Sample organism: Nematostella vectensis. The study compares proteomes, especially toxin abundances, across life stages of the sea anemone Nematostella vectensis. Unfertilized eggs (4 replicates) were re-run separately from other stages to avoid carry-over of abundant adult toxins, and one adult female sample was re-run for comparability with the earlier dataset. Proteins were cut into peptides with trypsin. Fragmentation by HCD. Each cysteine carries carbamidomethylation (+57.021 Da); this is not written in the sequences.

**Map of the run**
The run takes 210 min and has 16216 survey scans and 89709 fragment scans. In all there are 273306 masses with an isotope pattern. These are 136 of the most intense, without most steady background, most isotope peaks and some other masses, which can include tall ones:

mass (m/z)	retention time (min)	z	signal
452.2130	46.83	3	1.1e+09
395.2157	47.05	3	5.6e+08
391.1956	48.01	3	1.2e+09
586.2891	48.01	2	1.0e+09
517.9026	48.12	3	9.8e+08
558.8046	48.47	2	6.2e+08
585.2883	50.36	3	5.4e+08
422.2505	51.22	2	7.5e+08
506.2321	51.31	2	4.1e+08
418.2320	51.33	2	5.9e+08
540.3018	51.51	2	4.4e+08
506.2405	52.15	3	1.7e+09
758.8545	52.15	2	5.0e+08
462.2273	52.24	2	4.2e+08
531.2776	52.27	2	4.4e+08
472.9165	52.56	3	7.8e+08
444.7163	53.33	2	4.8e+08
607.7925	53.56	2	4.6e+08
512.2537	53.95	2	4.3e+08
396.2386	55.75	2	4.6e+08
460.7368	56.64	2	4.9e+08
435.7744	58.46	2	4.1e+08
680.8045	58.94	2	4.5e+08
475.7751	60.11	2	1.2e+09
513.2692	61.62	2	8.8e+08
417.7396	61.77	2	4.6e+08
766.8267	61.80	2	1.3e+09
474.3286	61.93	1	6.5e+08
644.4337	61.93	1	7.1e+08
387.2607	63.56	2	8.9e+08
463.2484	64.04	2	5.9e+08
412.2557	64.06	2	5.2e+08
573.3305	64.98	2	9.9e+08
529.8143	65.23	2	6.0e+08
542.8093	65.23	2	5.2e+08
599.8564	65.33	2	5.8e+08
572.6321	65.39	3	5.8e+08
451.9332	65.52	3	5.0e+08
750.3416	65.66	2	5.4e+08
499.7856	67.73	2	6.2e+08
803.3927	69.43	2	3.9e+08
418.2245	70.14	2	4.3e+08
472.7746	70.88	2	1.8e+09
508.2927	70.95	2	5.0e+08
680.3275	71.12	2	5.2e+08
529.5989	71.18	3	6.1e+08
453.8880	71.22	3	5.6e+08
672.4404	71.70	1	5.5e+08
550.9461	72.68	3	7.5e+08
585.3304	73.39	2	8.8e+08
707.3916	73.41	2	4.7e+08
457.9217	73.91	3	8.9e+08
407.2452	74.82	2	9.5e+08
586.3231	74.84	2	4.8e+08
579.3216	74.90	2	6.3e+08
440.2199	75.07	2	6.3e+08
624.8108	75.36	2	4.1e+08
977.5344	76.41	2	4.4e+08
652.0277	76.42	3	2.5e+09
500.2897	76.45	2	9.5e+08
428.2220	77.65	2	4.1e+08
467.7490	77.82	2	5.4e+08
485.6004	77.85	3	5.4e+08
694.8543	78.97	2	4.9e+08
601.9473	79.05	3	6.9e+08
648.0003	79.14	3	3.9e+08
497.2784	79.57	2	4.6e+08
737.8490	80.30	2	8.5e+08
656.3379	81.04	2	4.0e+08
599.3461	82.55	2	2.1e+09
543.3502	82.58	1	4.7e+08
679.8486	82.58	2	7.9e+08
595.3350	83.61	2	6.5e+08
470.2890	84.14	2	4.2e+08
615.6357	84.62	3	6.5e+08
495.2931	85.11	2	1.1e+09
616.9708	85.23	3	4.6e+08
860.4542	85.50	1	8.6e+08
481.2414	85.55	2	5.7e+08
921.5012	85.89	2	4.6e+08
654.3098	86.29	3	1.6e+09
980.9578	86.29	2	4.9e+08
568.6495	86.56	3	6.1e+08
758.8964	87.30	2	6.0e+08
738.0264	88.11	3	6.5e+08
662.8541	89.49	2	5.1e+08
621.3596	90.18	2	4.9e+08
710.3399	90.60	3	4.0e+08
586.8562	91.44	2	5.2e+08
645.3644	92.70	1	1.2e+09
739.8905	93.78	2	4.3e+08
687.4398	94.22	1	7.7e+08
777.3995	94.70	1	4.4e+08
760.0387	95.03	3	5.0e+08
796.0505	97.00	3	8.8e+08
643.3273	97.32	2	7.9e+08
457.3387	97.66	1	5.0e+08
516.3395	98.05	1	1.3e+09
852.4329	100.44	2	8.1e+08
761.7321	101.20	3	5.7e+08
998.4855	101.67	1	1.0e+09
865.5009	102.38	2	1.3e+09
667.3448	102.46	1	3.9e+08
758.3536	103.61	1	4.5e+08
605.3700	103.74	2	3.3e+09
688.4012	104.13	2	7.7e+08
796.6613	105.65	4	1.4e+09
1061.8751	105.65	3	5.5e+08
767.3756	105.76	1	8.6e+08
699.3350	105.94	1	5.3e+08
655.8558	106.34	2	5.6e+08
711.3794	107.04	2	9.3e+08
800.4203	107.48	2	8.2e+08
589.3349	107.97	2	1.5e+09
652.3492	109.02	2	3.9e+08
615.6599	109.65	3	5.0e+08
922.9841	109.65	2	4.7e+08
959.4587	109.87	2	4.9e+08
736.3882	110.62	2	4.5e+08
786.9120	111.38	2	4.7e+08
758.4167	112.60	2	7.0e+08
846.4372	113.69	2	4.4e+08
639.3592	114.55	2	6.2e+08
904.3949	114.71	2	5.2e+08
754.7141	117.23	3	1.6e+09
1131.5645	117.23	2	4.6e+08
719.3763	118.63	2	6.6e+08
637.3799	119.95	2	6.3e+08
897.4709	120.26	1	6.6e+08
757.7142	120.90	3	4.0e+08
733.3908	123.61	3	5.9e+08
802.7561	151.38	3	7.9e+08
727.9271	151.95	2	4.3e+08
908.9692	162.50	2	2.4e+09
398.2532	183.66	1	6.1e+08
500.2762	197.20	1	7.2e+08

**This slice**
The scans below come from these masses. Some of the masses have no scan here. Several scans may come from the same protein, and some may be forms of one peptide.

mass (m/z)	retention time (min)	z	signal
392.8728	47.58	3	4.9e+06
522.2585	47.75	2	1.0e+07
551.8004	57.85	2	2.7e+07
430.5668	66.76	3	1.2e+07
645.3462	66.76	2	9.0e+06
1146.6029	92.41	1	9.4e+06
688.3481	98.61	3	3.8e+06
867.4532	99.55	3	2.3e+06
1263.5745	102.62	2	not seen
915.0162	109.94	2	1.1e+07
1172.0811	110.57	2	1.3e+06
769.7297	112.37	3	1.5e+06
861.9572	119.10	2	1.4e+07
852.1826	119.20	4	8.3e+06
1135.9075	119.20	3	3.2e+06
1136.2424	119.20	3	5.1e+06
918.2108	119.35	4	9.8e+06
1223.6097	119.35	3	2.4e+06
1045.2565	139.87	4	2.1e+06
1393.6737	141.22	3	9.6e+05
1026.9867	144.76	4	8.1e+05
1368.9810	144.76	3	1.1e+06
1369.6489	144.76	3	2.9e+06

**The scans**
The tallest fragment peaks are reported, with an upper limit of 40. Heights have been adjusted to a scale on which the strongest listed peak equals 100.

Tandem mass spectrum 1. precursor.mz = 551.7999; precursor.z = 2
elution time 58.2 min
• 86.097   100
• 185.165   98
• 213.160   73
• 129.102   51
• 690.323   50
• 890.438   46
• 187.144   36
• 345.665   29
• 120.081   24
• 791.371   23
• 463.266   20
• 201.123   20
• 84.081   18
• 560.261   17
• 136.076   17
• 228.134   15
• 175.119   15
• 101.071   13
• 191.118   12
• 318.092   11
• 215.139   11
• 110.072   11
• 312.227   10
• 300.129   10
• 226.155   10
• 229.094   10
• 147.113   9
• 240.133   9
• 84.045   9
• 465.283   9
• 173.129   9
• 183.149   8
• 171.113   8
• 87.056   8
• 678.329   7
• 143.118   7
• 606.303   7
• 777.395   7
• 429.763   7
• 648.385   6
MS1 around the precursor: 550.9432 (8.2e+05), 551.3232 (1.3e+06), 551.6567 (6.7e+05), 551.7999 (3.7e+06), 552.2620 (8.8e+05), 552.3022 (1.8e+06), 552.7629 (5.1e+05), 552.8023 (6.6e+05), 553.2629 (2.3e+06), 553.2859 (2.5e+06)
Putative IDs: {"VIVTPAESMR": "90%"}
From: Calponin-homology (CH) domain-containing protein (NEMVEDRAFT_v1g240553, A7RTE6)
What each peak is:
• 86.097   100 = immonium L/I
• 185.165   98 = a2
• 213.160   73 = b2
• 129.102   51 = unassigned
• 690.323   50 = y6
• 890.438   46 = y8
• 187.144   36 = unassigned
• 345.665   29 = y6(2+)
• 120.081   24 = unassigned
• 791.371   23 = y7
• 463.266   20 = unassigned
• 201.123   20 = internal VT
• 84.081   18 = unassigned
• 560.261   17 = unassigned
• 136.076   17 = unassigned
• 228.134   15 = unassigned
• 175.119   15 = y1
• 101.071   13 = unassigned
• 191.118   12 = unassigned
• 318.092   11 = unassigned
• 215.139   11 = unassigned
• 110.072   11 = unassigned
• 312.227   10 = b3
• 300.129   10 = unassigned
• 226.155   10 = unassigned
• 229.094   10 = unassigned
• 147.113   9 = unassigned
• 240.133   9 = unassigned
• 84.045   9 = immonium E-H2O
• 465.283   9 = unassigned
• 173.129   9 = internal VT-CO
• 183.149   8 = unassigned
• 171.113   8 = unassigned
• 87.056   8 = unassigned
• 678.329   7 = unassigned
• 143.118   7 = unassigned
• 606.303   7 = unassigned
• 777.395   7 = unassigned
• 429.763   7 = unassigned
• 648.385   6 = unassigned

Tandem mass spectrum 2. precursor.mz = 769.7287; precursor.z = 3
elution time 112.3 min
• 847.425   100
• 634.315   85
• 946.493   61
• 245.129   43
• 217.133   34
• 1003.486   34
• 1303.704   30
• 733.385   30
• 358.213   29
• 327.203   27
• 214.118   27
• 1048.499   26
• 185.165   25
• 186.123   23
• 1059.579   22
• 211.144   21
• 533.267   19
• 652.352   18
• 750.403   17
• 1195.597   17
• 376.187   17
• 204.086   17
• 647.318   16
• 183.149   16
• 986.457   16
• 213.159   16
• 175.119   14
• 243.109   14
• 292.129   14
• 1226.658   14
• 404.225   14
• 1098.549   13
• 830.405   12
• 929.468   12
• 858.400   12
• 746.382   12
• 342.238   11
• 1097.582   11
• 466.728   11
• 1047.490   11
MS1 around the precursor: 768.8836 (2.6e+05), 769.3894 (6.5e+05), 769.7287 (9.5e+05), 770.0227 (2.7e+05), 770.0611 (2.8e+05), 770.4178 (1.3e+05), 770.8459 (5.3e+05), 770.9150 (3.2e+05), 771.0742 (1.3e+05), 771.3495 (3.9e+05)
Putative IDs: {"YQNQLVEGAPFLVNVTEQTR as its M+1 isotope": "99%"}
From: Calponin-homology (CH) domain-containing protein (NEMVEDRAFT_v1g240553, A7RTE6)
What each peak is:
• 847.425   100 = y7
• 634.315   85 = y5
• 946.493   61 = y8
• 245.129   43 = internal PF
• 217.133   34 = internal PF-CO
• 1003.486   34 = b9
• 1303.704   30 = y11
• 733.385   30 = y6
• 358.213   29 = internal PFL
• 327.203   27 = internal LVN
• 214.118   27 = internal VN
• 1048.499   26 = unassigned
• 185.165   25 = internal LV-CO
• 186.123   23 = internal VN-CO
• 1059.579   22 = y9
• 211.144   21 = unassigned
• 533.267   19 = y4
• 652.352   18 = y11(2+)
• 750.403   17 = unassigned
• 1195.597   17 = unassigned
• 376.187   17 = unassigned
• 204.086   17 = unassigned
• 647.318   16 = b5
• 183.149   16 = unassigned
• 986.457   16 = b9-NH3
• 213.159   16 = internal LV
• 175.119   14 = y1
• 243.109   14 = internal QN
• 292.129   14 = b2
• 1226.658   14 = unassigned
• 404.225   14 = y3
• 1098.549   13 = unassigned
• 830.405   12 = y7-NH3
• 929.468   12 = y8-NH3
• 858.400   12 = b7-NH3
• 746.382   12 = b6
• 342.238   11 = unassigned
• 1097.582   11 = unassigned
• 466.728   11 = unassigned
• 1047.490   11 = unassigned

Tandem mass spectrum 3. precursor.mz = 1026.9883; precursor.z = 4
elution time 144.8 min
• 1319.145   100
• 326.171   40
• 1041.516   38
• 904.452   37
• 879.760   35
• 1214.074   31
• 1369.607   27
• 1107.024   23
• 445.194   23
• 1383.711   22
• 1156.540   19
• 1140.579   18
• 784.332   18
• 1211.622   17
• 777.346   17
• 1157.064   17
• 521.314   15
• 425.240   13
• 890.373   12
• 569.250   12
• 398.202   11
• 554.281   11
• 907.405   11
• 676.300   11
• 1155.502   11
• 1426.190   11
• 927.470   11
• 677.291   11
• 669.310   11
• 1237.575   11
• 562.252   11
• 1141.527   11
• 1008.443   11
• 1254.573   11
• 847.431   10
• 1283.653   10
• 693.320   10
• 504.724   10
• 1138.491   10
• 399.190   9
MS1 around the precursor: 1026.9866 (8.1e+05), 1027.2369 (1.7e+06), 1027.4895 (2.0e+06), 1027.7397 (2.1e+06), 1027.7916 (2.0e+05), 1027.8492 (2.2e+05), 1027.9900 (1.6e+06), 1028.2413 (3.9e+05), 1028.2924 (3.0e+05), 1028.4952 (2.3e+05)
Putative IDs: {"QSTVYNTMTEVDVPIDVEDDVEEITAAVHGPNDQFVK": "90%"}
From: Calponin-homology (CH) domain-containing protein (NEMVEDRAFT_v1g240553, A7RTE6)
What each peak is:
• 1319.145   100 = y24(2+)
• 326.171   40 = internal PID
• 1041.516   38 = y9
• 904.452   37 = y8
• 879.760   35 = y24(3+)
• 1214.074   31 = y22(2+)
• 1369.607   27 = b12
• 1107.024   23 = y20(2+)
• 445.194   23 = internal TEVD
• 1383.711   22 = y13
• 1156.540   19 = y21(2+)
• 1140.579   18 = y10
• 784.332   18 = unassigned
• 1211.622   17 = y11
• 777.346   17 = b7-NH3
• 1157.064   17 = unassigned
• 521.314   15 = y4
• 425.240   13 = internal DVPI
• 890.373   12 = unassigned
• 569.250   12 = unassigned
• 398.202   11 = b4-H2O
• 554.281   11 = internal PIDVE
• 907.405   11 = b8-H2O
• 676.300   11 = b6-NH3
• 1155.502   11 = b10
• 1426.190   11 = y26(2+)
• 927.470   11 = y17(2+)
• 677.291   11 = unassigned
• 669.310   11 = internal PIDVED
• 1237.575   11 = unassigned
• 562.252   11 = b5-NH3
• 1141.527   11 = unassigned
• 1008.443   11 = b9-H2O
• 1254.573   11 = b11
• 847.431   10 = y7
• 1283.653   10 = unassigned
• 693.320   10 = b6
• 504.724   10 = unassigned
• 1138.491   10 = b10-NH3
• 399.190   9 = b4-NH3

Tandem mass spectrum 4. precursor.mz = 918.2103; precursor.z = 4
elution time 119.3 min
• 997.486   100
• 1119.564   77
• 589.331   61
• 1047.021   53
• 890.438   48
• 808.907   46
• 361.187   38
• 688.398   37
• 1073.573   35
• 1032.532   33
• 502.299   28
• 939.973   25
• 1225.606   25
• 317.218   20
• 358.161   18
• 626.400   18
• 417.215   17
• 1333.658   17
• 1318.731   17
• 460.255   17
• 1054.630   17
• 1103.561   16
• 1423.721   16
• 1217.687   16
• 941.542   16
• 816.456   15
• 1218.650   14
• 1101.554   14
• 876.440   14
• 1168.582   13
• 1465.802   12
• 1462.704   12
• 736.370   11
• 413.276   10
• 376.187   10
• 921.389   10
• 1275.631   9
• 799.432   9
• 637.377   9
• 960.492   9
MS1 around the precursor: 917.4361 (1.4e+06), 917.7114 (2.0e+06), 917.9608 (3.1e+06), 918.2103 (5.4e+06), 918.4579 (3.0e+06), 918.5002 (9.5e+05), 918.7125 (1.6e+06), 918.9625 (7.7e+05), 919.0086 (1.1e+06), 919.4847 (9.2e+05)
Putative IDs: {"VSITHVGEHLPDSPFYVDVLEDVSDTQVSGQGLK as its M+2 isotope": "99%"}
From: Calponin-homology (CH) domain-containing protein (NEMVEDRAFT_v1g240553, A7RTE6)
What each peak is:
• 997.486   100 = b18(2+)
• 1119.564   77 = y11
• 589.331   61 = y6
• 1047.021   53 = b19(2+)
• 890.438   48 = b16(2+)
• 808.907   46 = b15(2+)
• 361.187   38 = unassigned
• 688.398   37 = y7
• 1073.573   35 = b10
• 1032.532   33 = y10
• 502.299   28 = y5
• 939.973   25 = b17(2+)
• 1225.606   25 = b22(2+)
• 317.218   20 = y3
• 358.161   18 = internal LED
• 626.400   18 = unassigned
• 417.215   17 = unassigned
• 1333.658   17 = y13
• 1318.731   17 = unassigned
• 460.255   17 = unassigned
• 1054.630   17 = unassigned
• 1103.561   16 = b20(2+)
• 1423.721   16 = unassigned
• 1217.687   16 = unassigned
• 941.542   16 = unassigned
• 816.456   15 = y8
• 1218.650   14 = unassigned
• 1101.554   14 = y11-H2O
• 876.440   14 = unassigned
• 1168.582   13 = unassigned
• 1465.802   12 = unassigned
• 1462.704   12 = y14
• 736.370   11 = unassigned
• 413.276   10 = unassigned
• 376.187   10 = unassigned
• 921.389   10 = unassigned
• 1275.631   9 = unassigned
• 799.432   9 = y8-NH3
• 637.377   9 = unassigned
• 960.492   9 = b9

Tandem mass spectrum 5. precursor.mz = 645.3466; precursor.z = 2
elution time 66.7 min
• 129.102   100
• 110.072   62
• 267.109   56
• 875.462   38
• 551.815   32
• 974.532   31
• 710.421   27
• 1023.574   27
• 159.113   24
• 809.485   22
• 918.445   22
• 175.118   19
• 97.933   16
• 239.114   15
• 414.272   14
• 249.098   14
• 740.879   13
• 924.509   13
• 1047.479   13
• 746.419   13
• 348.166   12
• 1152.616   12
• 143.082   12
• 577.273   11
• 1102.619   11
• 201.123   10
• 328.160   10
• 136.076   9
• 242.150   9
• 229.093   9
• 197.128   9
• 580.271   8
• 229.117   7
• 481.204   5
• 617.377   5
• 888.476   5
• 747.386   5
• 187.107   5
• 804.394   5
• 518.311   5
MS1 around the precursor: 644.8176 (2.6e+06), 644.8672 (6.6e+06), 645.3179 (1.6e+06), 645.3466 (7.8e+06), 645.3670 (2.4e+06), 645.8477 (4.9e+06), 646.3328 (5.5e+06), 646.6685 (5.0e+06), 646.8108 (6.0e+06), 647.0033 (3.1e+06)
Putative IDs: {"HEVDVPLEVPR": "99%"}
From: Calponin-homology (CH) domain-containing protein (NEMVEDRAFT_v1g240553, A7RTE6)
What each peak is:
• 129.102   100 = unassigned
• 110.072   62 = immonium H
• 267.109   56 = b2
• 875.462   38 = unassigned
• 551.815   32 = unassigned
• 974.532   31 = unassigned
• 710.421   27 = y6
• 1023.574   27 = y9
• 159.113   24 = unassigned
• 809.485   22 = y7
• 918.445   22 = unassigned
• 175.118   19 = y1
• 97.933   16 = unassigned
• 239.114   15 = a2
• 414.272   14 = unassigned
• 249.098   14 = b2-H2O
• 740.879   13 = unassigned
• 924.509   13 = y8
• 1047.479   13 = unassigned
• 746.419   13 = unassigned
• 348.166   12 = b3-H2O
• 1152.616   12 = y10
• 143.082   12 = unassigned
• 577.273   11 = unassigned
• 1102.619   11 = unassigned
• 201.123   10 = unassigned
• 328.160   10 = unassigned
• 136.076   9 = unassigned
• 242.150   9 = unassigned
• 229.093   9 = unassigned
• 197.128   9 = unassigned
• 580.271   8 = b5
• 229.117   7 = unassigned
• 481.204   5 = b4
• 617.377   5 = unassigned
• 888.476   5 = unassigned
• 747.386   5 = unassigned
• 187.107   5 = unassigned
• 804.394   5 = unassigned
• 518.311   5 = unassigned

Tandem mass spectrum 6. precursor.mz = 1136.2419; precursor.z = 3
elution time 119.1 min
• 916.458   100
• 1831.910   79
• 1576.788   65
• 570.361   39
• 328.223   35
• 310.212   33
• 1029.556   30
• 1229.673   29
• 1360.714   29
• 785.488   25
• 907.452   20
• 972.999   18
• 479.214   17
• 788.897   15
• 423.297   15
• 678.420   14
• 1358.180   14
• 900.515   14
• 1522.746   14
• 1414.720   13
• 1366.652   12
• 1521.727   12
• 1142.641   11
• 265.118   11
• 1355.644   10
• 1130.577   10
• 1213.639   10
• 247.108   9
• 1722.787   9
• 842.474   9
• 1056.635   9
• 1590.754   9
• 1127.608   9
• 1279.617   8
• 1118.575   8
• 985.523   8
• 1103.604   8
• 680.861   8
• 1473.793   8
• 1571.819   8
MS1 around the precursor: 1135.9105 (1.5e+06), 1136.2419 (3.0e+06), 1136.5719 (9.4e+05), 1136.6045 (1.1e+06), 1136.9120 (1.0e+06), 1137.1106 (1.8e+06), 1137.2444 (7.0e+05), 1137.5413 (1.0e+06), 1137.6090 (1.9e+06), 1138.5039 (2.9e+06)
Putative IDs: {"YTVDVLCEGYHIANSPLIMSIEDSKPVQVK as its M+1 isotope": "99%"}
From: Calponin-homology (CH) domain-containing protein (NEMVEDRAFT_v1g240553, A7RTE6)
What each peak is:
• 916.458   100 = unassigned
• 1831.910   79 = unassigned
• 1576.788   65 = unassigned
• 570.361   39 = y5
• 328.223   35 = unassigned
• 310.212   33 = unassigned
• 1029.556   30 = y9
• 1229.673   29 = y11
• 1360.714   29 = y12
• 785.488   25 = y7
• 907.452   20 = unassigned
• 972.999   18 = unassigned
• 479.214   17 = b4
• 788.897   15 = unassigned
• 423.297   15 = unassigned
• 678.420   14 = unassigned
• 1358.180   14 = y24(2+)
• 900.515   14 = y8
• 1522.746   14 = unassigned
• 1414.720   13 = y25(2+)
• 1366.652   12 = unassigned
• 1521.727   12 = unassigned
• 1142.641   11 = y10
• 265.118   11 = b2
• 1355.644   10 = unassigned
• 1130.577   10 = unassigned
• 1213.639   10 = y22(2+)
• 247.108   9 = b2-H2O
• 1722.787   9 = b15
• 842.474   9 = y15(2+)
• 1056.635   9 = unassigned
• 1590.754   9 = unassigned
• 1127.608   9 = unassigned
• 1279.617   8 = unassigned
• 1118.575   8 = unassigned
• 985.523   8 = unassigned
• 1103.604   8 = y20(2+)
• 680.861   8 = y12(2+)
• 1473.793   8 = y13
• 1571.819   8 = unassigned

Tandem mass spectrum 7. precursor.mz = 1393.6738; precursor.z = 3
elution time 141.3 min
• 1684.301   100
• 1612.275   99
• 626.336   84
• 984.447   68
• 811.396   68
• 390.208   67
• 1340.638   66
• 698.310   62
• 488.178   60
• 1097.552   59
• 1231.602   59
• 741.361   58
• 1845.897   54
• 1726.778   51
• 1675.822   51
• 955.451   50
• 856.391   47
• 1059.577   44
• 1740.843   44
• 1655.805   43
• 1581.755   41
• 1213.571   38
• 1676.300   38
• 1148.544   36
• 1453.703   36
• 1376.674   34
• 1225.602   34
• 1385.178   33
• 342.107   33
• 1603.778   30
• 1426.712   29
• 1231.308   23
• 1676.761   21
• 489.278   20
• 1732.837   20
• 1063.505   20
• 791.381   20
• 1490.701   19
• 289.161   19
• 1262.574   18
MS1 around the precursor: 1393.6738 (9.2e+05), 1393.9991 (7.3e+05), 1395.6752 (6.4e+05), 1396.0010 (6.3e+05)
Putative IDs: {"WGDEPILGSPFEVNIVETQQELDQLNELQDN[Deamidated]HVTNR as its M+1 isotope": "90%"}
From: Calponin-homology (CH) domain-containing protein (NEMVEDRAFT_v1g240553, A7RTE6)
What each peak is:
• 1684.301   100 = y29(2+)
• 1612.275   99 = y27(2+)
• 626.336   84 = y5
• 984.447   68 = y8
• 811.396   68 = b7
• 390.208   67 = y3
• 1340.638   66 = unassigned
• 698.310   62 = b6
• 488.178   60 = b4
• 1097.552   59 = unassigned
• 1231.602   59 = unassigned
• 741.361   58 = y6
• 1845.897   54 = y32(2+)
• 1726.778   51 = unassigned
• 1675.822   51 = unassigned
• 955.451   50 = b9
• 856.391   47 = y7
• 1059.577   44 = unassigned
• 1740.843   44 = y30(2+)
• 1655.805   43 = y28(2+)
• 1581.755   41 = y13
• 1213.571   38 = unassigned
• 1676.300   38 = unassigned
• 1148.544   36 = y19(2+)
• 1453.703   36 = y12
• 1376.674   34 = unassigned
• 1225.602   34 = unassigned
• 1385.178   33 = unassigned
• 342.107   33 = unassigned
• 1603.778   30 = y27-NH3(2+)
• 1426.712   29 = unassigned
• 1231.308   23 = unassigned
• 1676.761   21 = unassigned
• 489.278   20 = y4
• 1732.837   20 = unassigned
• 1063.505   20 = unassigned
• 791.381   20 = y13(2+)
• 1490.701   19 = unassigned
• 289.161   19 = y2
• 1262.574   18 = unassigned

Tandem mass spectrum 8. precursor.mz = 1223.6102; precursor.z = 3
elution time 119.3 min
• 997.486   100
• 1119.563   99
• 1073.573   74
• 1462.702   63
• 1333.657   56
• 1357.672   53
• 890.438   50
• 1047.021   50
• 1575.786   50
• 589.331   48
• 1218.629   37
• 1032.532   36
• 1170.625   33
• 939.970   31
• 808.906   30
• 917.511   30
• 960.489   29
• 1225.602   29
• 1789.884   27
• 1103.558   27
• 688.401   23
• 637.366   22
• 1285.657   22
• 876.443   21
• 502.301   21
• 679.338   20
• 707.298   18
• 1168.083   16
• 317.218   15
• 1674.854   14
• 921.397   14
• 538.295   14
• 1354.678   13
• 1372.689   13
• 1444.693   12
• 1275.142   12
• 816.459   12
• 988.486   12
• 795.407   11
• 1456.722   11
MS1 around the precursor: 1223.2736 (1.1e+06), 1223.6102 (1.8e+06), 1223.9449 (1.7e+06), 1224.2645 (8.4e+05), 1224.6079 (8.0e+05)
Putative IDs: {"VSITHVGEHLPDSPFYVDVLEDVSDTQVSGQGLK as its M+1 isotope": "99%"}
From: Calponin-homology (CH) domain-containing protein (NEMVEDRAFT_v1g240553, A7RTE6)
What each peak is:
• 997.486   100 = b18(2+)
• 1119.563   99 = y11
• 1073.573   74 = b10
• 1462.702   63 = y14
• 1333.657   56 = y13
• 1357.672   53 = unassigned
• 890.438   50 = b16(2+)
• 1047.021   50 = b19(2+)
• 1575.786   50 = y15
• 589.331   48 = y6
• 1218.629   37 = y12
• 1032.532   36 = y10
• 1170.625   33 = b11
• 939.970   31 = b17(2+)
• 808.906   30 = b15(2+)
• 917.511   30 = y9
• 960.489   29 = b9
• 1225.602   29 = b22(2+)
• 1789.884   27 = y17
• 1103.558   27 = b20(2+)
• 688.401   23 = y7
• 637.366   22 = b6
• 1285.657   22 = b12
• 876.443   21 = unassigned
• 502.301   21 = y5
• 679.338   20 = unassigned
• 707.298   18 = unassigned
• 1168.083   16 = b21(2+)
• 317.218   15 = y3
• 1674.854   14 = y16
• 921.397   14 = unassigned
• 538.295   14 = b5
• 1354.678   13 = y25(2+)
• 1372.689   13 = b13
• 1444.693   12 = y14-H2O
• 1275.142   12 = b23(2+)
• 816.459   12 = y8
• 988.486   12 = b18-H2O(2+)
• 795.407   11 = unassigned
• 1456.722   11 = unassigned

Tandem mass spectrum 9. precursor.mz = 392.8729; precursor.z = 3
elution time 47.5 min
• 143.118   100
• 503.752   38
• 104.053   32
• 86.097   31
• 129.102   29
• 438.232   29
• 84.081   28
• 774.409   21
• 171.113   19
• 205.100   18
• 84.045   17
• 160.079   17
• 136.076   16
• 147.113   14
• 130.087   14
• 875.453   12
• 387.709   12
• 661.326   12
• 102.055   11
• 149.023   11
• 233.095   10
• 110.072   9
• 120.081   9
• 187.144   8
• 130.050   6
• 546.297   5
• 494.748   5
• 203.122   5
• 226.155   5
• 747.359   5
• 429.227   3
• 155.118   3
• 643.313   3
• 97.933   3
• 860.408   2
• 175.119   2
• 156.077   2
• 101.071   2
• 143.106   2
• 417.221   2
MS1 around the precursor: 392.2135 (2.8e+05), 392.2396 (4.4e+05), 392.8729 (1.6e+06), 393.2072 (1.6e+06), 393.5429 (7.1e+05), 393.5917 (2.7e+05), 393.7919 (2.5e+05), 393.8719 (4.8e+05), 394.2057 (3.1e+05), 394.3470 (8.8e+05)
Putative IDs: {"AVMTIDRNEK": "99%"}
From: Calponin-homology (CH) domain-containing protein (NEMVEDRAFT_v1g240553, A7RTE6)
What each peak is:
• 143.118   100 = a2
• 503.752   38 = y8(2+)
• 104.053   32 = immonium M
• 86.097   31 = immonium L/I
• 129.102   29 = y1-H2O
• 438.232   29 = y7(2+)
• 84.081   28 = immonium K-NH3
• 774.409   21 = y6
• 171.113   19 = b2
• 205.100   18 = internal MT-CO
• 84.045   17 = immonium E-H2O
• 160.079   17 = unassigned
• 136.076   16 = unassigned
• 147.113   14 = y1
• 130.087   14 = y1-NH3
• 875.453   12 = y7
• 387.709   12 = y6(2+)
• 661.326   12 = y5
• 102.055   11 = immonium E
• 149.023   11 = unassigned
• 233.095   10 = internal MT
• 110.072   9 = unassigned
• 120.081   9 = unassigned
• 187.144   8 = unassigned
• 130.050   6 = unassigned
• 546.297   5 = y4
• 494.748   5 = y8-H2O(2+)
• 203.122   5 = unassigned
• 226.155   5 = unassigned
• 747.359   5 = unassigned
• 429.227   3 = y7-H2O(2+)
• 155.118   3 = unassigned
• 643.313   3 = y5-H2O
• 97.933   3 = unassigned
• 860.408   2 = unassigned
• 175.119   2 = unassigned
• 156.077   2 = unassigned
• 101.071   2 = unassigned
• 143.106   2 = unassigned
• 417.221   2 = unassigned

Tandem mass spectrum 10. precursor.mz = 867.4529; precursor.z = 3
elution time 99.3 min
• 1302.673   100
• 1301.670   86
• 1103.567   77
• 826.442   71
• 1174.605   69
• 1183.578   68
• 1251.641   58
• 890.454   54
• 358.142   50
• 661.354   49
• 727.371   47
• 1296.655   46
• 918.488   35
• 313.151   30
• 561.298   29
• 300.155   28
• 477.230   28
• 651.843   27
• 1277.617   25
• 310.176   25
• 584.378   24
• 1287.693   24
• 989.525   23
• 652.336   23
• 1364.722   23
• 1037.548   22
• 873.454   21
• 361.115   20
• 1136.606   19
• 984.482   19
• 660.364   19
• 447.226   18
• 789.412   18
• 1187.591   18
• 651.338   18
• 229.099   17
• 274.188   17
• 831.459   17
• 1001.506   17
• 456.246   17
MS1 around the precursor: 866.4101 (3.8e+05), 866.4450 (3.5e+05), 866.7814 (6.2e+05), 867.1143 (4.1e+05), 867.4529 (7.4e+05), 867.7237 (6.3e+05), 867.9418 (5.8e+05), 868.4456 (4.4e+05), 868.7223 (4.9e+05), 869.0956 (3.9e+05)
Putative IDs: {"VRQEVDVPMEIPSQVTEVSAEVR as its M+3 isotope": "90%"}
From: Calponin-homology (CH) domain-containing protein (NEMVEDRAFT_v1g240553, A7RTE6)
What each peak is:
• 1302.673   100 = y12 13C
• 1301.670   86 = y12
• 1103.567   77 = unassigned
• 826.442   71 = b7
• 1174.605   69 = unassigned
• 1183.578   68 = b10
• 1251.641   58 = unassigned
• 890.454   54 = y8
• 358.142   50 = internal PME
• 661.354   49 = unassigned
• 727.371   47 = b6
• 1296.655   46 = b11
• 918.488   35 = unassigned
• 313.151   30 = internal PSQ
• 561.298   29 = y5
• 300.155   28 = internal AEV
• 477.230   28 = unassigned
• 651.843   27 = y12(2+) 13C
• 1277.617   25 = unassigned
• 310.176   25 = unassigned
• 584.378   24 = unassigned
• 1287.693   24 = unassigned
• 989.525   23 = y9
• 652.336   23 = unassigned
• 1364.722   23 = unassigned
• 1037.548   22 = unassigned
• 873.454   21 = unassigned
• 361.115   20 = unassigned
• 1136.606   19 = unassigned
• 984.482   19 = y18-H2O(2+)
• 660.364   19 = y6
• 447.226   18 = unassigned
• 789.412   18 = y7
• 1187.591   18 = y11-NH3
• 651.338   18 = y12(2+)
• 229.099   17 = unassigned
• 274.188   17 = y2
• 831.459   17 = unassigned
• 1001.506   17 = unassigned
• 456.246   17 = unassigned

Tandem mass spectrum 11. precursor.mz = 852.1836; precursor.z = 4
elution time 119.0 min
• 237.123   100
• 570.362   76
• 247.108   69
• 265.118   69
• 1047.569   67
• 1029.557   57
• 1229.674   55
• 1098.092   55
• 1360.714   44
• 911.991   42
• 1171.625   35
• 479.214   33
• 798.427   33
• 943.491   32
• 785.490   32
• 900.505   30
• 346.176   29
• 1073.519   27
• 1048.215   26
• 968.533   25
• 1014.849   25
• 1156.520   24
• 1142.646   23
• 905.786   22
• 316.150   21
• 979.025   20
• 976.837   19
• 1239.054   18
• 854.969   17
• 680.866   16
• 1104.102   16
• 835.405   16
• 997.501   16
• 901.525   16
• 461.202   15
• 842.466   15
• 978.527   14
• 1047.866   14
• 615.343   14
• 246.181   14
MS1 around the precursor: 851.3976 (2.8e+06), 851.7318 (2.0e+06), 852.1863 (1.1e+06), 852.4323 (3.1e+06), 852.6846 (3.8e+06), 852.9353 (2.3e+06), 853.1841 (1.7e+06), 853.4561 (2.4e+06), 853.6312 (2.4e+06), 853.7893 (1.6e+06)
Putative IDs: {"YTVDVLCEGYHIANSPLIMSIEDSKPVQVK": "99%"}
From: Calponin-homology (CH) domain-containing protein (NEMVEDRAFT_v1g240553, A7RTE6)
What each peak is:
• 237.123   100 = a2
• 570.362   76 = y5
• 247.108   69 = b2-H2O
• 265.118   69 = b2
• 1047.569   67 = unassigned
• 1029.557   57 = y9
• 1229.674   55 = y11
• 1098.092   55 = unassigned
• 1360.714   44 = y12
• 911.991   42 = unassigned
• 1171.625   35 = unassigned
• 479.214   33 = b4
• 798.427   33 = unassigned
• 943.491   32 = y25(3+)
• 785.490   32 = y7
• 900.505   30 = unassigned
• 346.176   29 = b3-H2O
• 1073.519   27 = unassigned
• 1048.215   26 = unassigned
• 968.533   25 = unassigned
• 1014.849   25 = y27(3+)
• 1156.520   24 = unassigned
• 1142.646   23 = y10
• 905.786   22 = y24(3+)
• 316.150   21 = internal TVD
• 979.025   20 = y18(2+) 13C
• 976.837   19 = unassigned
• 1239.054   18 = unassigned
• 854.969   17 = unassigned
• 680.866   16 = y12(2+)
• 1104.102   16 = unassigned
• 835.405   16 = unassigned
• 997.501   16 = unassigned
• 901.525   16 = unassigned
• 461.202   15 = b4-H2O
• 842.466   15 = y15(2+)
• 978.527   14 = y18(2+)
• 1047.866   14 = y28(3+)
• 615.343   14 = y11(2+)
• 246.181   14 = y2

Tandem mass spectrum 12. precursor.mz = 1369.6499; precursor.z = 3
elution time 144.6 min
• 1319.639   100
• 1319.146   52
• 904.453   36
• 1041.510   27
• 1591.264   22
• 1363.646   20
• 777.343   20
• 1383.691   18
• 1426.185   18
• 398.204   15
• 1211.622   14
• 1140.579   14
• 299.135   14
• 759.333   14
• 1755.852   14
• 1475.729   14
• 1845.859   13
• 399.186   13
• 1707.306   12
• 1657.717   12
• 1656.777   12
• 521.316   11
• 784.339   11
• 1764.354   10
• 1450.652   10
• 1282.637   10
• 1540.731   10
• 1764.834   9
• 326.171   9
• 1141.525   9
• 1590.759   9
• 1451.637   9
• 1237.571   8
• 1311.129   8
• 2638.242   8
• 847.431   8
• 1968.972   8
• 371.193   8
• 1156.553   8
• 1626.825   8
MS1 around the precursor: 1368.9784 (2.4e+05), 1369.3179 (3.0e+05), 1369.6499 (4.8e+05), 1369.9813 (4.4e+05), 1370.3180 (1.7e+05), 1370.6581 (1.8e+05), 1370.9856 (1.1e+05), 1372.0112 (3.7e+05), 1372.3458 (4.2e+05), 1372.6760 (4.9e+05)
Putative IDs: {"QSTVYNTMTEVDVPIDVEDDVEEITAAVHGPNDQFVK as its M+2 isotope": "85%", "none of these": "15%"}
From: Calponin-homology (CH) domain-containing protein (NEMVEDRAFT_v1g240553, A7RTE6)
What each peak is:
• 1319.639   100 = y24(2+) 13C
• 1319.146   52 = y24(2+)
• 904.453   36 = y8
• 1041.510   27 = y9
• 1591.264   22 = y29(2+) 13C
• 1363.646   20 = unassigned
• 777.343   20 = b7-NH3
• 1383.691   18 = y13
• 1426.185   18 = y26(2+)
• 398.204   15 = b4-H2O
• 1211.622   14 = y11
• 1140.579   14 = y10
• 299.135   14 = b3-H2O
• 759.333   14 = unassigned
• 1755.852   14 = unassigned
• 1475.729   14 = y27(2+)
• 1845.859   13 = unassigned
• 399.186   13 = b4-NH3
• 1707.306   12 = unassigned
• 1657.717   12 = unassigned
• 1656.777   12 = unassigned
• 521.316   11 = y4
• 784.339   11 = unassigned
• 1764.354   10 = unassigned
• 1450.652   10 = b13-H2O
• 1282.637   10 = y12
• 1540.731   10 = unassigned
• 1764.834   9 = unassigned
• 326.171   9 = internal PID
• 1141.525   9 = unassigned
• 1590.759   9 = y29(2+)
• 1451.637   9 = b13-NH3
• 1237.571   8 = unassigned
• 1311.129   8 = unassigned
• 2638.242   8 = unassigned
• 847.431   8 = y7
• 1968.972   8 = y18
• 371.193   8 = unassigned
• 1156.553   8 = y21(2+)
• 1626.825   8 = unassigned

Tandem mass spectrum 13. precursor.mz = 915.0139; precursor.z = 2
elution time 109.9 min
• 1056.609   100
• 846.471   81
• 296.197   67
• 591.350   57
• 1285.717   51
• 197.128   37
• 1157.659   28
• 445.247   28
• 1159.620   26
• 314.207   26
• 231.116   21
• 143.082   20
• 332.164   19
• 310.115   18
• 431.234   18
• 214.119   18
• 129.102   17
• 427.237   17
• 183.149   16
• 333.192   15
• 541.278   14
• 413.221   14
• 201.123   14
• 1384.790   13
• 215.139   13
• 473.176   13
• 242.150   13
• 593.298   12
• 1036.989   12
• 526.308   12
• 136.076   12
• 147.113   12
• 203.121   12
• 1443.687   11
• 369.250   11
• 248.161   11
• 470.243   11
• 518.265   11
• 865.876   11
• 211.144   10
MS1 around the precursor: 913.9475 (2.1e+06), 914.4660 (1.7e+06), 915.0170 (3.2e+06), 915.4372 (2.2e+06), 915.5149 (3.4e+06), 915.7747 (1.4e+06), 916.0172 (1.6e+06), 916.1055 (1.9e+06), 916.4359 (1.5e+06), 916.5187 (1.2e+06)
Putative IDs: {"ITVMVGATPLPGTPFVTK": "99%"}
From: Calponin-homology (CH) domain-containing protein (NEMVEDRAFT_v1g240553, A7RTE6)
What each peak is:
• 1056.609   100 = y10
• 846.471   81 = y8
• 296.197   67 = b3-H2O
• 591.350   57 = y5
• 1285.717   51 = y13
• 197.128   37 = b2-H2O
• 1157.659   28 = y11
• 445.247   28 = b4
• 1159.620   26 = unassigned
• 314.207   26 = b3
• 231.116   21 = internal VM
• 143.082   20 = unassigned
• 332.164   19 = internal TVM
• 310.115   18 = unassigned
• 431.234   18 = internal TVMV
• 214.119   18 = unassigned
• 129.102   17 = y1-H2O
• 427.237   17 = b4-H2O
• 183.149   16 = internal PL-CO
• 333.192   15 = unassigned
• 541.278   14 = unassigned
• 413.221   14 = unassigned
• 201.123   14 = internal TV
• 1384.790   13 = y14
• 215.139   13 = b2
• 473.176   13 = unassigned
• 242.150   13 = unassigned
• 593.298   12 = unassigned
• 1036.989   12 = unassigned
• 526.308   12 = b5-H2O
• 136.076   12 = unassigned
• 147.113   12 = y1
• 203.121   12 = internal VM-CO
• 1443.687   11 = unassigned
• 369.250   11 = unassigned
• 248.161   11 = y2
• 470.243   11 = unassigned
• 518.265   11 = unassigned
• 865.876   11 = unassigned
• 211.144   10 = internal PL

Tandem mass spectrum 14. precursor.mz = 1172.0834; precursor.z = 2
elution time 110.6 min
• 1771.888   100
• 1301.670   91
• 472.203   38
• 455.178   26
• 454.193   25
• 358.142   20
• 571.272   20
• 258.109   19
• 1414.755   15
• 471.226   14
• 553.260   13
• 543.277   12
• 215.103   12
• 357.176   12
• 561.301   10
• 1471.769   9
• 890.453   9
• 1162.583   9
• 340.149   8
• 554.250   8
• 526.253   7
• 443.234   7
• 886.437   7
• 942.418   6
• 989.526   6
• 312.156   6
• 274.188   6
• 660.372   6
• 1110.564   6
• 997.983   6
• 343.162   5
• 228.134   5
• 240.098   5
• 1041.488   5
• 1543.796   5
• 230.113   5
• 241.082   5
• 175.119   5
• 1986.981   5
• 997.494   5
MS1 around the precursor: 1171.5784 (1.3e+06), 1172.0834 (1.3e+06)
Putative IDs: {"QEVDVPMEIPSQVTEVSAEVR as its M+1 isotope": "99%"}
From: Calponin-homology (CH) domain-containing protein (NEMVEDRAFT_v1g240553, A7RTE6)
What each peak is:
• 1771.888   100 = y16
• 1301.670   91 = y12
• 472.203   38 = b4
• 455.178   26 = b4-NH3
• 454.193   25 = b4-H2O
• 358.142   20 = internal PME
• 571.272   20 = b5
• 258.109   19 = b2
• 1414.755   15 = y13
• 471.226   14 = internal PMEI
• 553.260   13 = b5-H2O
• 543.277   12 = a5
• 215.103   12 = internal VD
• 357.176   12 = b3
• 561.301   10 = y5
• 1471.769   9 = unassigned
• 890.453   9 = y8
• 1162.583   9 = precursor-H2O(2+)
• 340.149   8 = b3-NH3
• 554.250   8 = b5-NH3
• 526.253   7 = unassigned
• 443.234   7 = unassigned
• 886.437   7 = unassigned
• 942.418   6 = unassigned
• 989.526   6 = y9
• 312.156   6 = internal DVP
• 274.188   6 = y2
• 660.372   6 = y6
• 1110.564   6 = unassigned
• 997.983   6 = unassigned
• 343.162   5 = unassigned
• 228.134   5 = internal QV
• 240.098   5 = b2-H2O
• 1041.488   5 = b9
• 1543.796   5 = y14
• 230.113   5 = a2
• 241.082   5 = b2-NH3
• 175.119   5 = y1
• 1986.981   5 = unassigned
• 997.494   5 = unassigned

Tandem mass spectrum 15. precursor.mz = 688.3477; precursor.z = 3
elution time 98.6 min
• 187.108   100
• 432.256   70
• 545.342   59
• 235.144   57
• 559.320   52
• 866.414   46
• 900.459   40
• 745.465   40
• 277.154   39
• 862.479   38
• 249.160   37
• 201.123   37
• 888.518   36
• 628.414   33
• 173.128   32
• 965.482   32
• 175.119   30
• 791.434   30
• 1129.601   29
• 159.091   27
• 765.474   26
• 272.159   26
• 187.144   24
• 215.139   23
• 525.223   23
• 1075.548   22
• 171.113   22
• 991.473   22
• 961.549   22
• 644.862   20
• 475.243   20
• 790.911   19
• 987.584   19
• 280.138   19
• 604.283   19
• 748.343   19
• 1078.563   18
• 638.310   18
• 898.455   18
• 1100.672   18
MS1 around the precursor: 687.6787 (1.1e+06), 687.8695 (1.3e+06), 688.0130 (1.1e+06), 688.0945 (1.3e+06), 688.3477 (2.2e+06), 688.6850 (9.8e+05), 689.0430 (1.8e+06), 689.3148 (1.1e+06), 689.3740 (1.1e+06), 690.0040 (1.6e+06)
Putative IDs: {"VYPTEVGTHLVYVEWGGR as its M+1 isotope": "90%"}
From: Calponin-homology (CH) domain-containing protein (NEMVEDRAFT_v1g240553, A7RTE6)
What each peak is:
• 187.108   100 = unassigned
• 432.256   70 = unassigned
• 545.342   59 = unassigned
• 235.144   57 = a2
• 559.320   52 = unassigned
• 866.414   46 = y7
• 900.459   40 = y16(2+)
• 745.465   40 = unassigned
• 277.154   39 = unassigned
• 862.479   38 = unassigned
• 249.160   37 = unassigned
• 201.123   37 = unassigned
• 888.518   36 = unassigned
• 628.414   33 = unassigned
• 173.128   32 = unassigned
• 965.482   32 = y8
• 175.119   30 = y1
• 791.434   30 = unassigned
• 1129.601   29 = unassigned
• 159.091   27 = immonium W
• 765.474   26 = unassigned
• 272.159   26 = unassigned
• 187.144   24 = unassigned
• 215.139   23 = unassigned
• 525.223   23 = unassigned
• 1075.548   22 = unassigned
• 171.113   22 = unassigned
• 991.473   22 = unassigned
• 961.549   22 = unassigned
• 644.862   20 = unassigned
• 475.243   20 = y4
• 790.911   19 = unassigned
• 987.584   19 = unassigned
• 280.138   19 = unassigned
• 604.283   19 = y5
• 748.343   19 = unassigned
• 1078.563   18 = y9
• 638.310   18 = unassigned
• 898.455   18 = unassigned
• 1100.672   18 = unassigned

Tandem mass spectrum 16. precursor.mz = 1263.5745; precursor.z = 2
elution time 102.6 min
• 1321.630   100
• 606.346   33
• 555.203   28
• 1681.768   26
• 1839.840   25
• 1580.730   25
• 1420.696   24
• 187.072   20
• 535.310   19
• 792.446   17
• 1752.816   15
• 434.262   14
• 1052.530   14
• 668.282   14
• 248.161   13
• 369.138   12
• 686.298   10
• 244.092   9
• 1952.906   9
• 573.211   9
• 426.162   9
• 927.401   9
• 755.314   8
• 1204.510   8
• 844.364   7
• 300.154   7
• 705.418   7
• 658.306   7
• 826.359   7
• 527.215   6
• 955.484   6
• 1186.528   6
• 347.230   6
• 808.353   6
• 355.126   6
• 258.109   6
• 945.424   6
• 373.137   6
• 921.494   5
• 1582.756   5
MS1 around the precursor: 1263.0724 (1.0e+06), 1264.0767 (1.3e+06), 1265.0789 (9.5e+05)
Putative IDs: {"EAGEGELSATCVGPDMESVATSVTK as its M+1 isotope": "99%"}
From: Calponin-homology (CH) domain-containing protein (NEMVEDRAFT_v1g240553, A7RTE6)
What each peak is:
• 1321.630   100 = y13
• 606.346   33 = y6
• 555.203   28 = b6-H2O
• 1681.768   26 = y16
• 1839.840   25 = y18
• 1580.730   25 = y15
• 1420.696   24 = y14
• 187.072   20 = internal GE
• 535.310   19 = y5
• 792.446   17 = y8
• 1752.816   15 = y17
• 434.262   14 = y4
• 1052.530   14 = y10
• 668.282   14 = b7-H2O
• 248.161   13 = y2
• 369.138   12 = b4-H2O
• 686.298   10 = b7
• 244.092   9 = internal GEG
• 1952.906   9 = y19
• 573.211   9 = b6
• 426.162   9 = b5-H2O
• 927.401   9 = b10-H2O
• 755.314   8 = b8-H2O
• 1204.510   8 = b12
• 844.364   7 = b9
• 300.154   7 = internal GEL
• 705.418   7 = y7
• 658.306   7 = a7
• 826.359   7 = b9-H2O
• 527.215   6 = unassigned
• 955.484   6 = unassigned
• 1186.528   6 = unassigned
• 347.230   6 = y3
• 808.353   6 = unassigned
• 355.126   6 = unassigned
• 258.109   6 = b3
• 945.424   6 = b10
• 373.137   6 = internal GEGE
• 921.494   5 = y9
• 1582.756   5 = unassigned

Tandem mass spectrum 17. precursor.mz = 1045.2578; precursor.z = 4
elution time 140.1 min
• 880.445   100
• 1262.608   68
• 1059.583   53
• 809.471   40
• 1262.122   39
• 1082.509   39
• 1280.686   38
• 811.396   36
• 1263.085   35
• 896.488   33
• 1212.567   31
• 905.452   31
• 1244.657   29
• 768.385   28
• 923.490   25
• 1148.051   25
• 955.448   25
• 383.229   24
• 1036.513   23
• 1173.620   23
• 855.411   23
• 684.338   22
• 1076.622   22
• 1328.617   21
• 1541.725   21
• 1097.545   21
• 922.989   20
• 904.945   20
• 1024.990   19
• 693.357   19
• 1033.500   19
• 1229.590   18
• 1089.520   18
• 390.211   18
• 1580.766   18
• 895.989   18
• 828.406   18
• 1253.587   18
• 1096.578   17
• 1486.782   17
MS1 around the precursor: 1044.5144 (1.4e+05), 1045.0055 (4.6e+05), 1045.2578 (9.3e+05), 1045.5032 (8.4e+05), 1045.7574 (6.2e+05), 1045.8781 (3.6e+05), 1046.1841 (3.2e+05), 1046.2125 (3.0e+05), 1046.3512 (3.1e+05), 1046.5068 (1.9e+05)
Putative IDs: {"WGDEPILGSPFEVNIVETQQELDQLNELQDNHVTNR as its M+1 isotope": "80%", "WGDEPILGSPFEVN[Deamidated]IVETQQELDQLNELQDNHVTNR": "5%"}
From: Calponin-homology (CH) domain-containing protein (NEMVEDRAFT_v1g240553, A7RTE6)
What each peak is under the best match:
• 880.445   100 = unassigned
• 1262.608   68 = unassigned
• 1059.583   53 = unassigned
• 809.471   40 = unassigned
• 1262.122   39 = y21(2+)
• 1082.509   39 = unassigned
• 1280.686   38 = unassigned
• 811.396   36 = b7
• 1263.085   35 = unassigned
• 896.488   33 = unassigned
• 1212.567   31 = y20(2+)
• 905.452   31 = y15(2+) 13C
• 1244.657   29 = unassigned
• 768.385   28 = unassigned
• 923.490   25 = unassigned
• 1148.051   25 = y19(2+)
• 955.448   25 = b9
• 383.229   24 = unassigned
• 1036.513   23 = unassigned
• 1173.620   23 = unassigned
• 855.411   23 = y7
• 684.338   22 = unassigned
• 1076.622   22 = unassigned
• 1328.617   21 = b12
• 1541.725   21 = b14
• 1097.545   21 = y18(2+)
• 922.989   20 = unassigned
• 904.945   20 = y15(2+)
• 1024.990   19 = y17-NH3(2+)
• 693.357   19 = unassigned
• 1033.500   19 = y17(2+)
• 1229.590   18 = unassigned
• 1089.520   18 = unassigned
• 390.211   18 = y3
• 1580.766   18 = y13
• 895.989   18 = unassigned
• 828.406   18 = unassigned
• 1253.587   18 = y21-NH3(2+)
• 1096.578   17 = unassigned
• 1486.782   17 = unassigned

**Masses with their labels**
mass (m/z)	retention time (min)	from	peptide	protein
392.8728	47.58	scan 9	AVMTIDRNEK	Calponin-homology (CH) domain-containing protein (A7RTE6)
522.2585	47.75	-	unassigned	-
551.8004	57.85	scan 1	VIVTPAESMR	Calponin-homology (CH) domain-containing protein (A7RTE6)
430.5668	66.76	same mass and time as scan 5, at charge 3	HEVDVPLEVPR	Calponin-homology (CH) domain-containing protein (A7RTE6)
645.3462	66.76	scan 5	HEVDVPLEVPR	Calponin-homology (CH) domain-containing protein (A7RTE6)
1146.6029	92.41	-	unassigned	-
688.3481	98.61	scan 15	VYPTEVGTHLVYVEWGGR as its M+1 isotope	Calponin-homology (CH) domain-containing protein (A7RTE6)
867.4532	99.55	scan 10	VRQEVDVPMEIPSQVTEVSAEVR as its M+3 isotope	Calponin-homology (CH) domain-containing protein (A7RTE6)
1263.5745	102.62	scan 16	EAGEGELSATCVGPDMESVATSVTK as its M+1 isotope	Calponin-homology (CH) domain-containing protein (A7RTE6)
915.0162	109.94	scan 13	ITVMVGATPLPGTPFVTK	Calponin-homology (CH) domain-containing protein (A7RTE6)
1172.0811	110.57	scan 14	QEVDVPMEIPSQVTEVSAEVR as its M+1 isotope	Calponin-homology (CH) domain-containing protein (A7RTE6)
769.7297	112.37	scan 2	YQNQLVEGAPFLVNVTEQTR as its M+1 isotope	Calponin-homology (CH) domain-containing protein (A7RTE6)
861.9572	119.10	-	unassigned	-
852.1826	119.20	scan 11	YTVDVLCEGYHIANSPLIMSIEDSKPVQVK	Calponin-homology (CH) domain-containing protein (A7RTE6)
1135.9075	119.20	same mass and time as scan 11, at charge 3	YTVDVLCEGYHIANSPLIMSIEDSKPVQVK	Calponin-homology (CH) domain-containing protein (A7RTE6)
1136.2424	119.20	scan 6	YTVDVLCEGYHIANSPLIMSIEDSKPVQVK as its M+1 isotope	Calponin-homology (CH) domain-containing protein (A7RTE6)
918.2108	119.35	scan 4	VSITHVGEHLPDSPFYVDVLEDVSDTQVSGQGLK as its M+2 isotope	Calponin-homology (CH) domain-containing protein (A7RTE6)
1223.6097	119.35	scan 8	VSITHVGEHLPDSPFYVDVLEDVSDTQVSGQGLK as its M+1 isotope	Calponin-homology (CH) domain-containing protein (A7RTE6)
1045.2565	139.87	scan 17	WGDEPILGSPFEVNIVETQQELDQLNELQDNHVTNR as its M+1 isotope (uncertain)	Calponin-homology (CH) domain-containing protein (A7RTE6)
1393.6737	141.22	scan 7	WGDEPILGSPFEVNIVETQQELDQLNELQDN[Deamidated]HVTNR as its M+1 isotope	Calponin-homology (CH) domain-containing protein (A7RTE6)
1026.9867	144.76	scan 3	QSTVYNTMTEVDVPIDVEDDVEEITAAVHGPNDQFVK	Calponin-homology (CH) domain-containing protein (A7RTE6)
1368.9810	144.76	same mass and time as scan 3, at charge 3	QSTVYNTMTEVDVPIDVEDDVEEITAAVHGPNDQFVK	Calponin-homology (CH) domain-containing protein (A7RTE6)
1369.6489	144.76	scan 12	QSTVYNTMTEVDVPIDVEDDVEEITAAVHGPNDQFVK as its M+2 isotope	Calponin-homology (CH) domain-containing protein (A7RTE6)

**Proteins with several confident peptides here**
- Scans 1, 2, 3, 4, 5, 6, 7, 8, 9, 10, 11, 12, 13, 14, 15, 16 and 17: 13 peptides of Calponin-homology (CH) domain-containing protein (NEMVEDRAFT_v1g240553, A7RTE6). These scans cover residues 432-465, 525-542, 549-558, 751-786, 838-874, 897-926, 940-962, 1165-1194, 1388-1405 and 1499-1534 of its 1542 residues.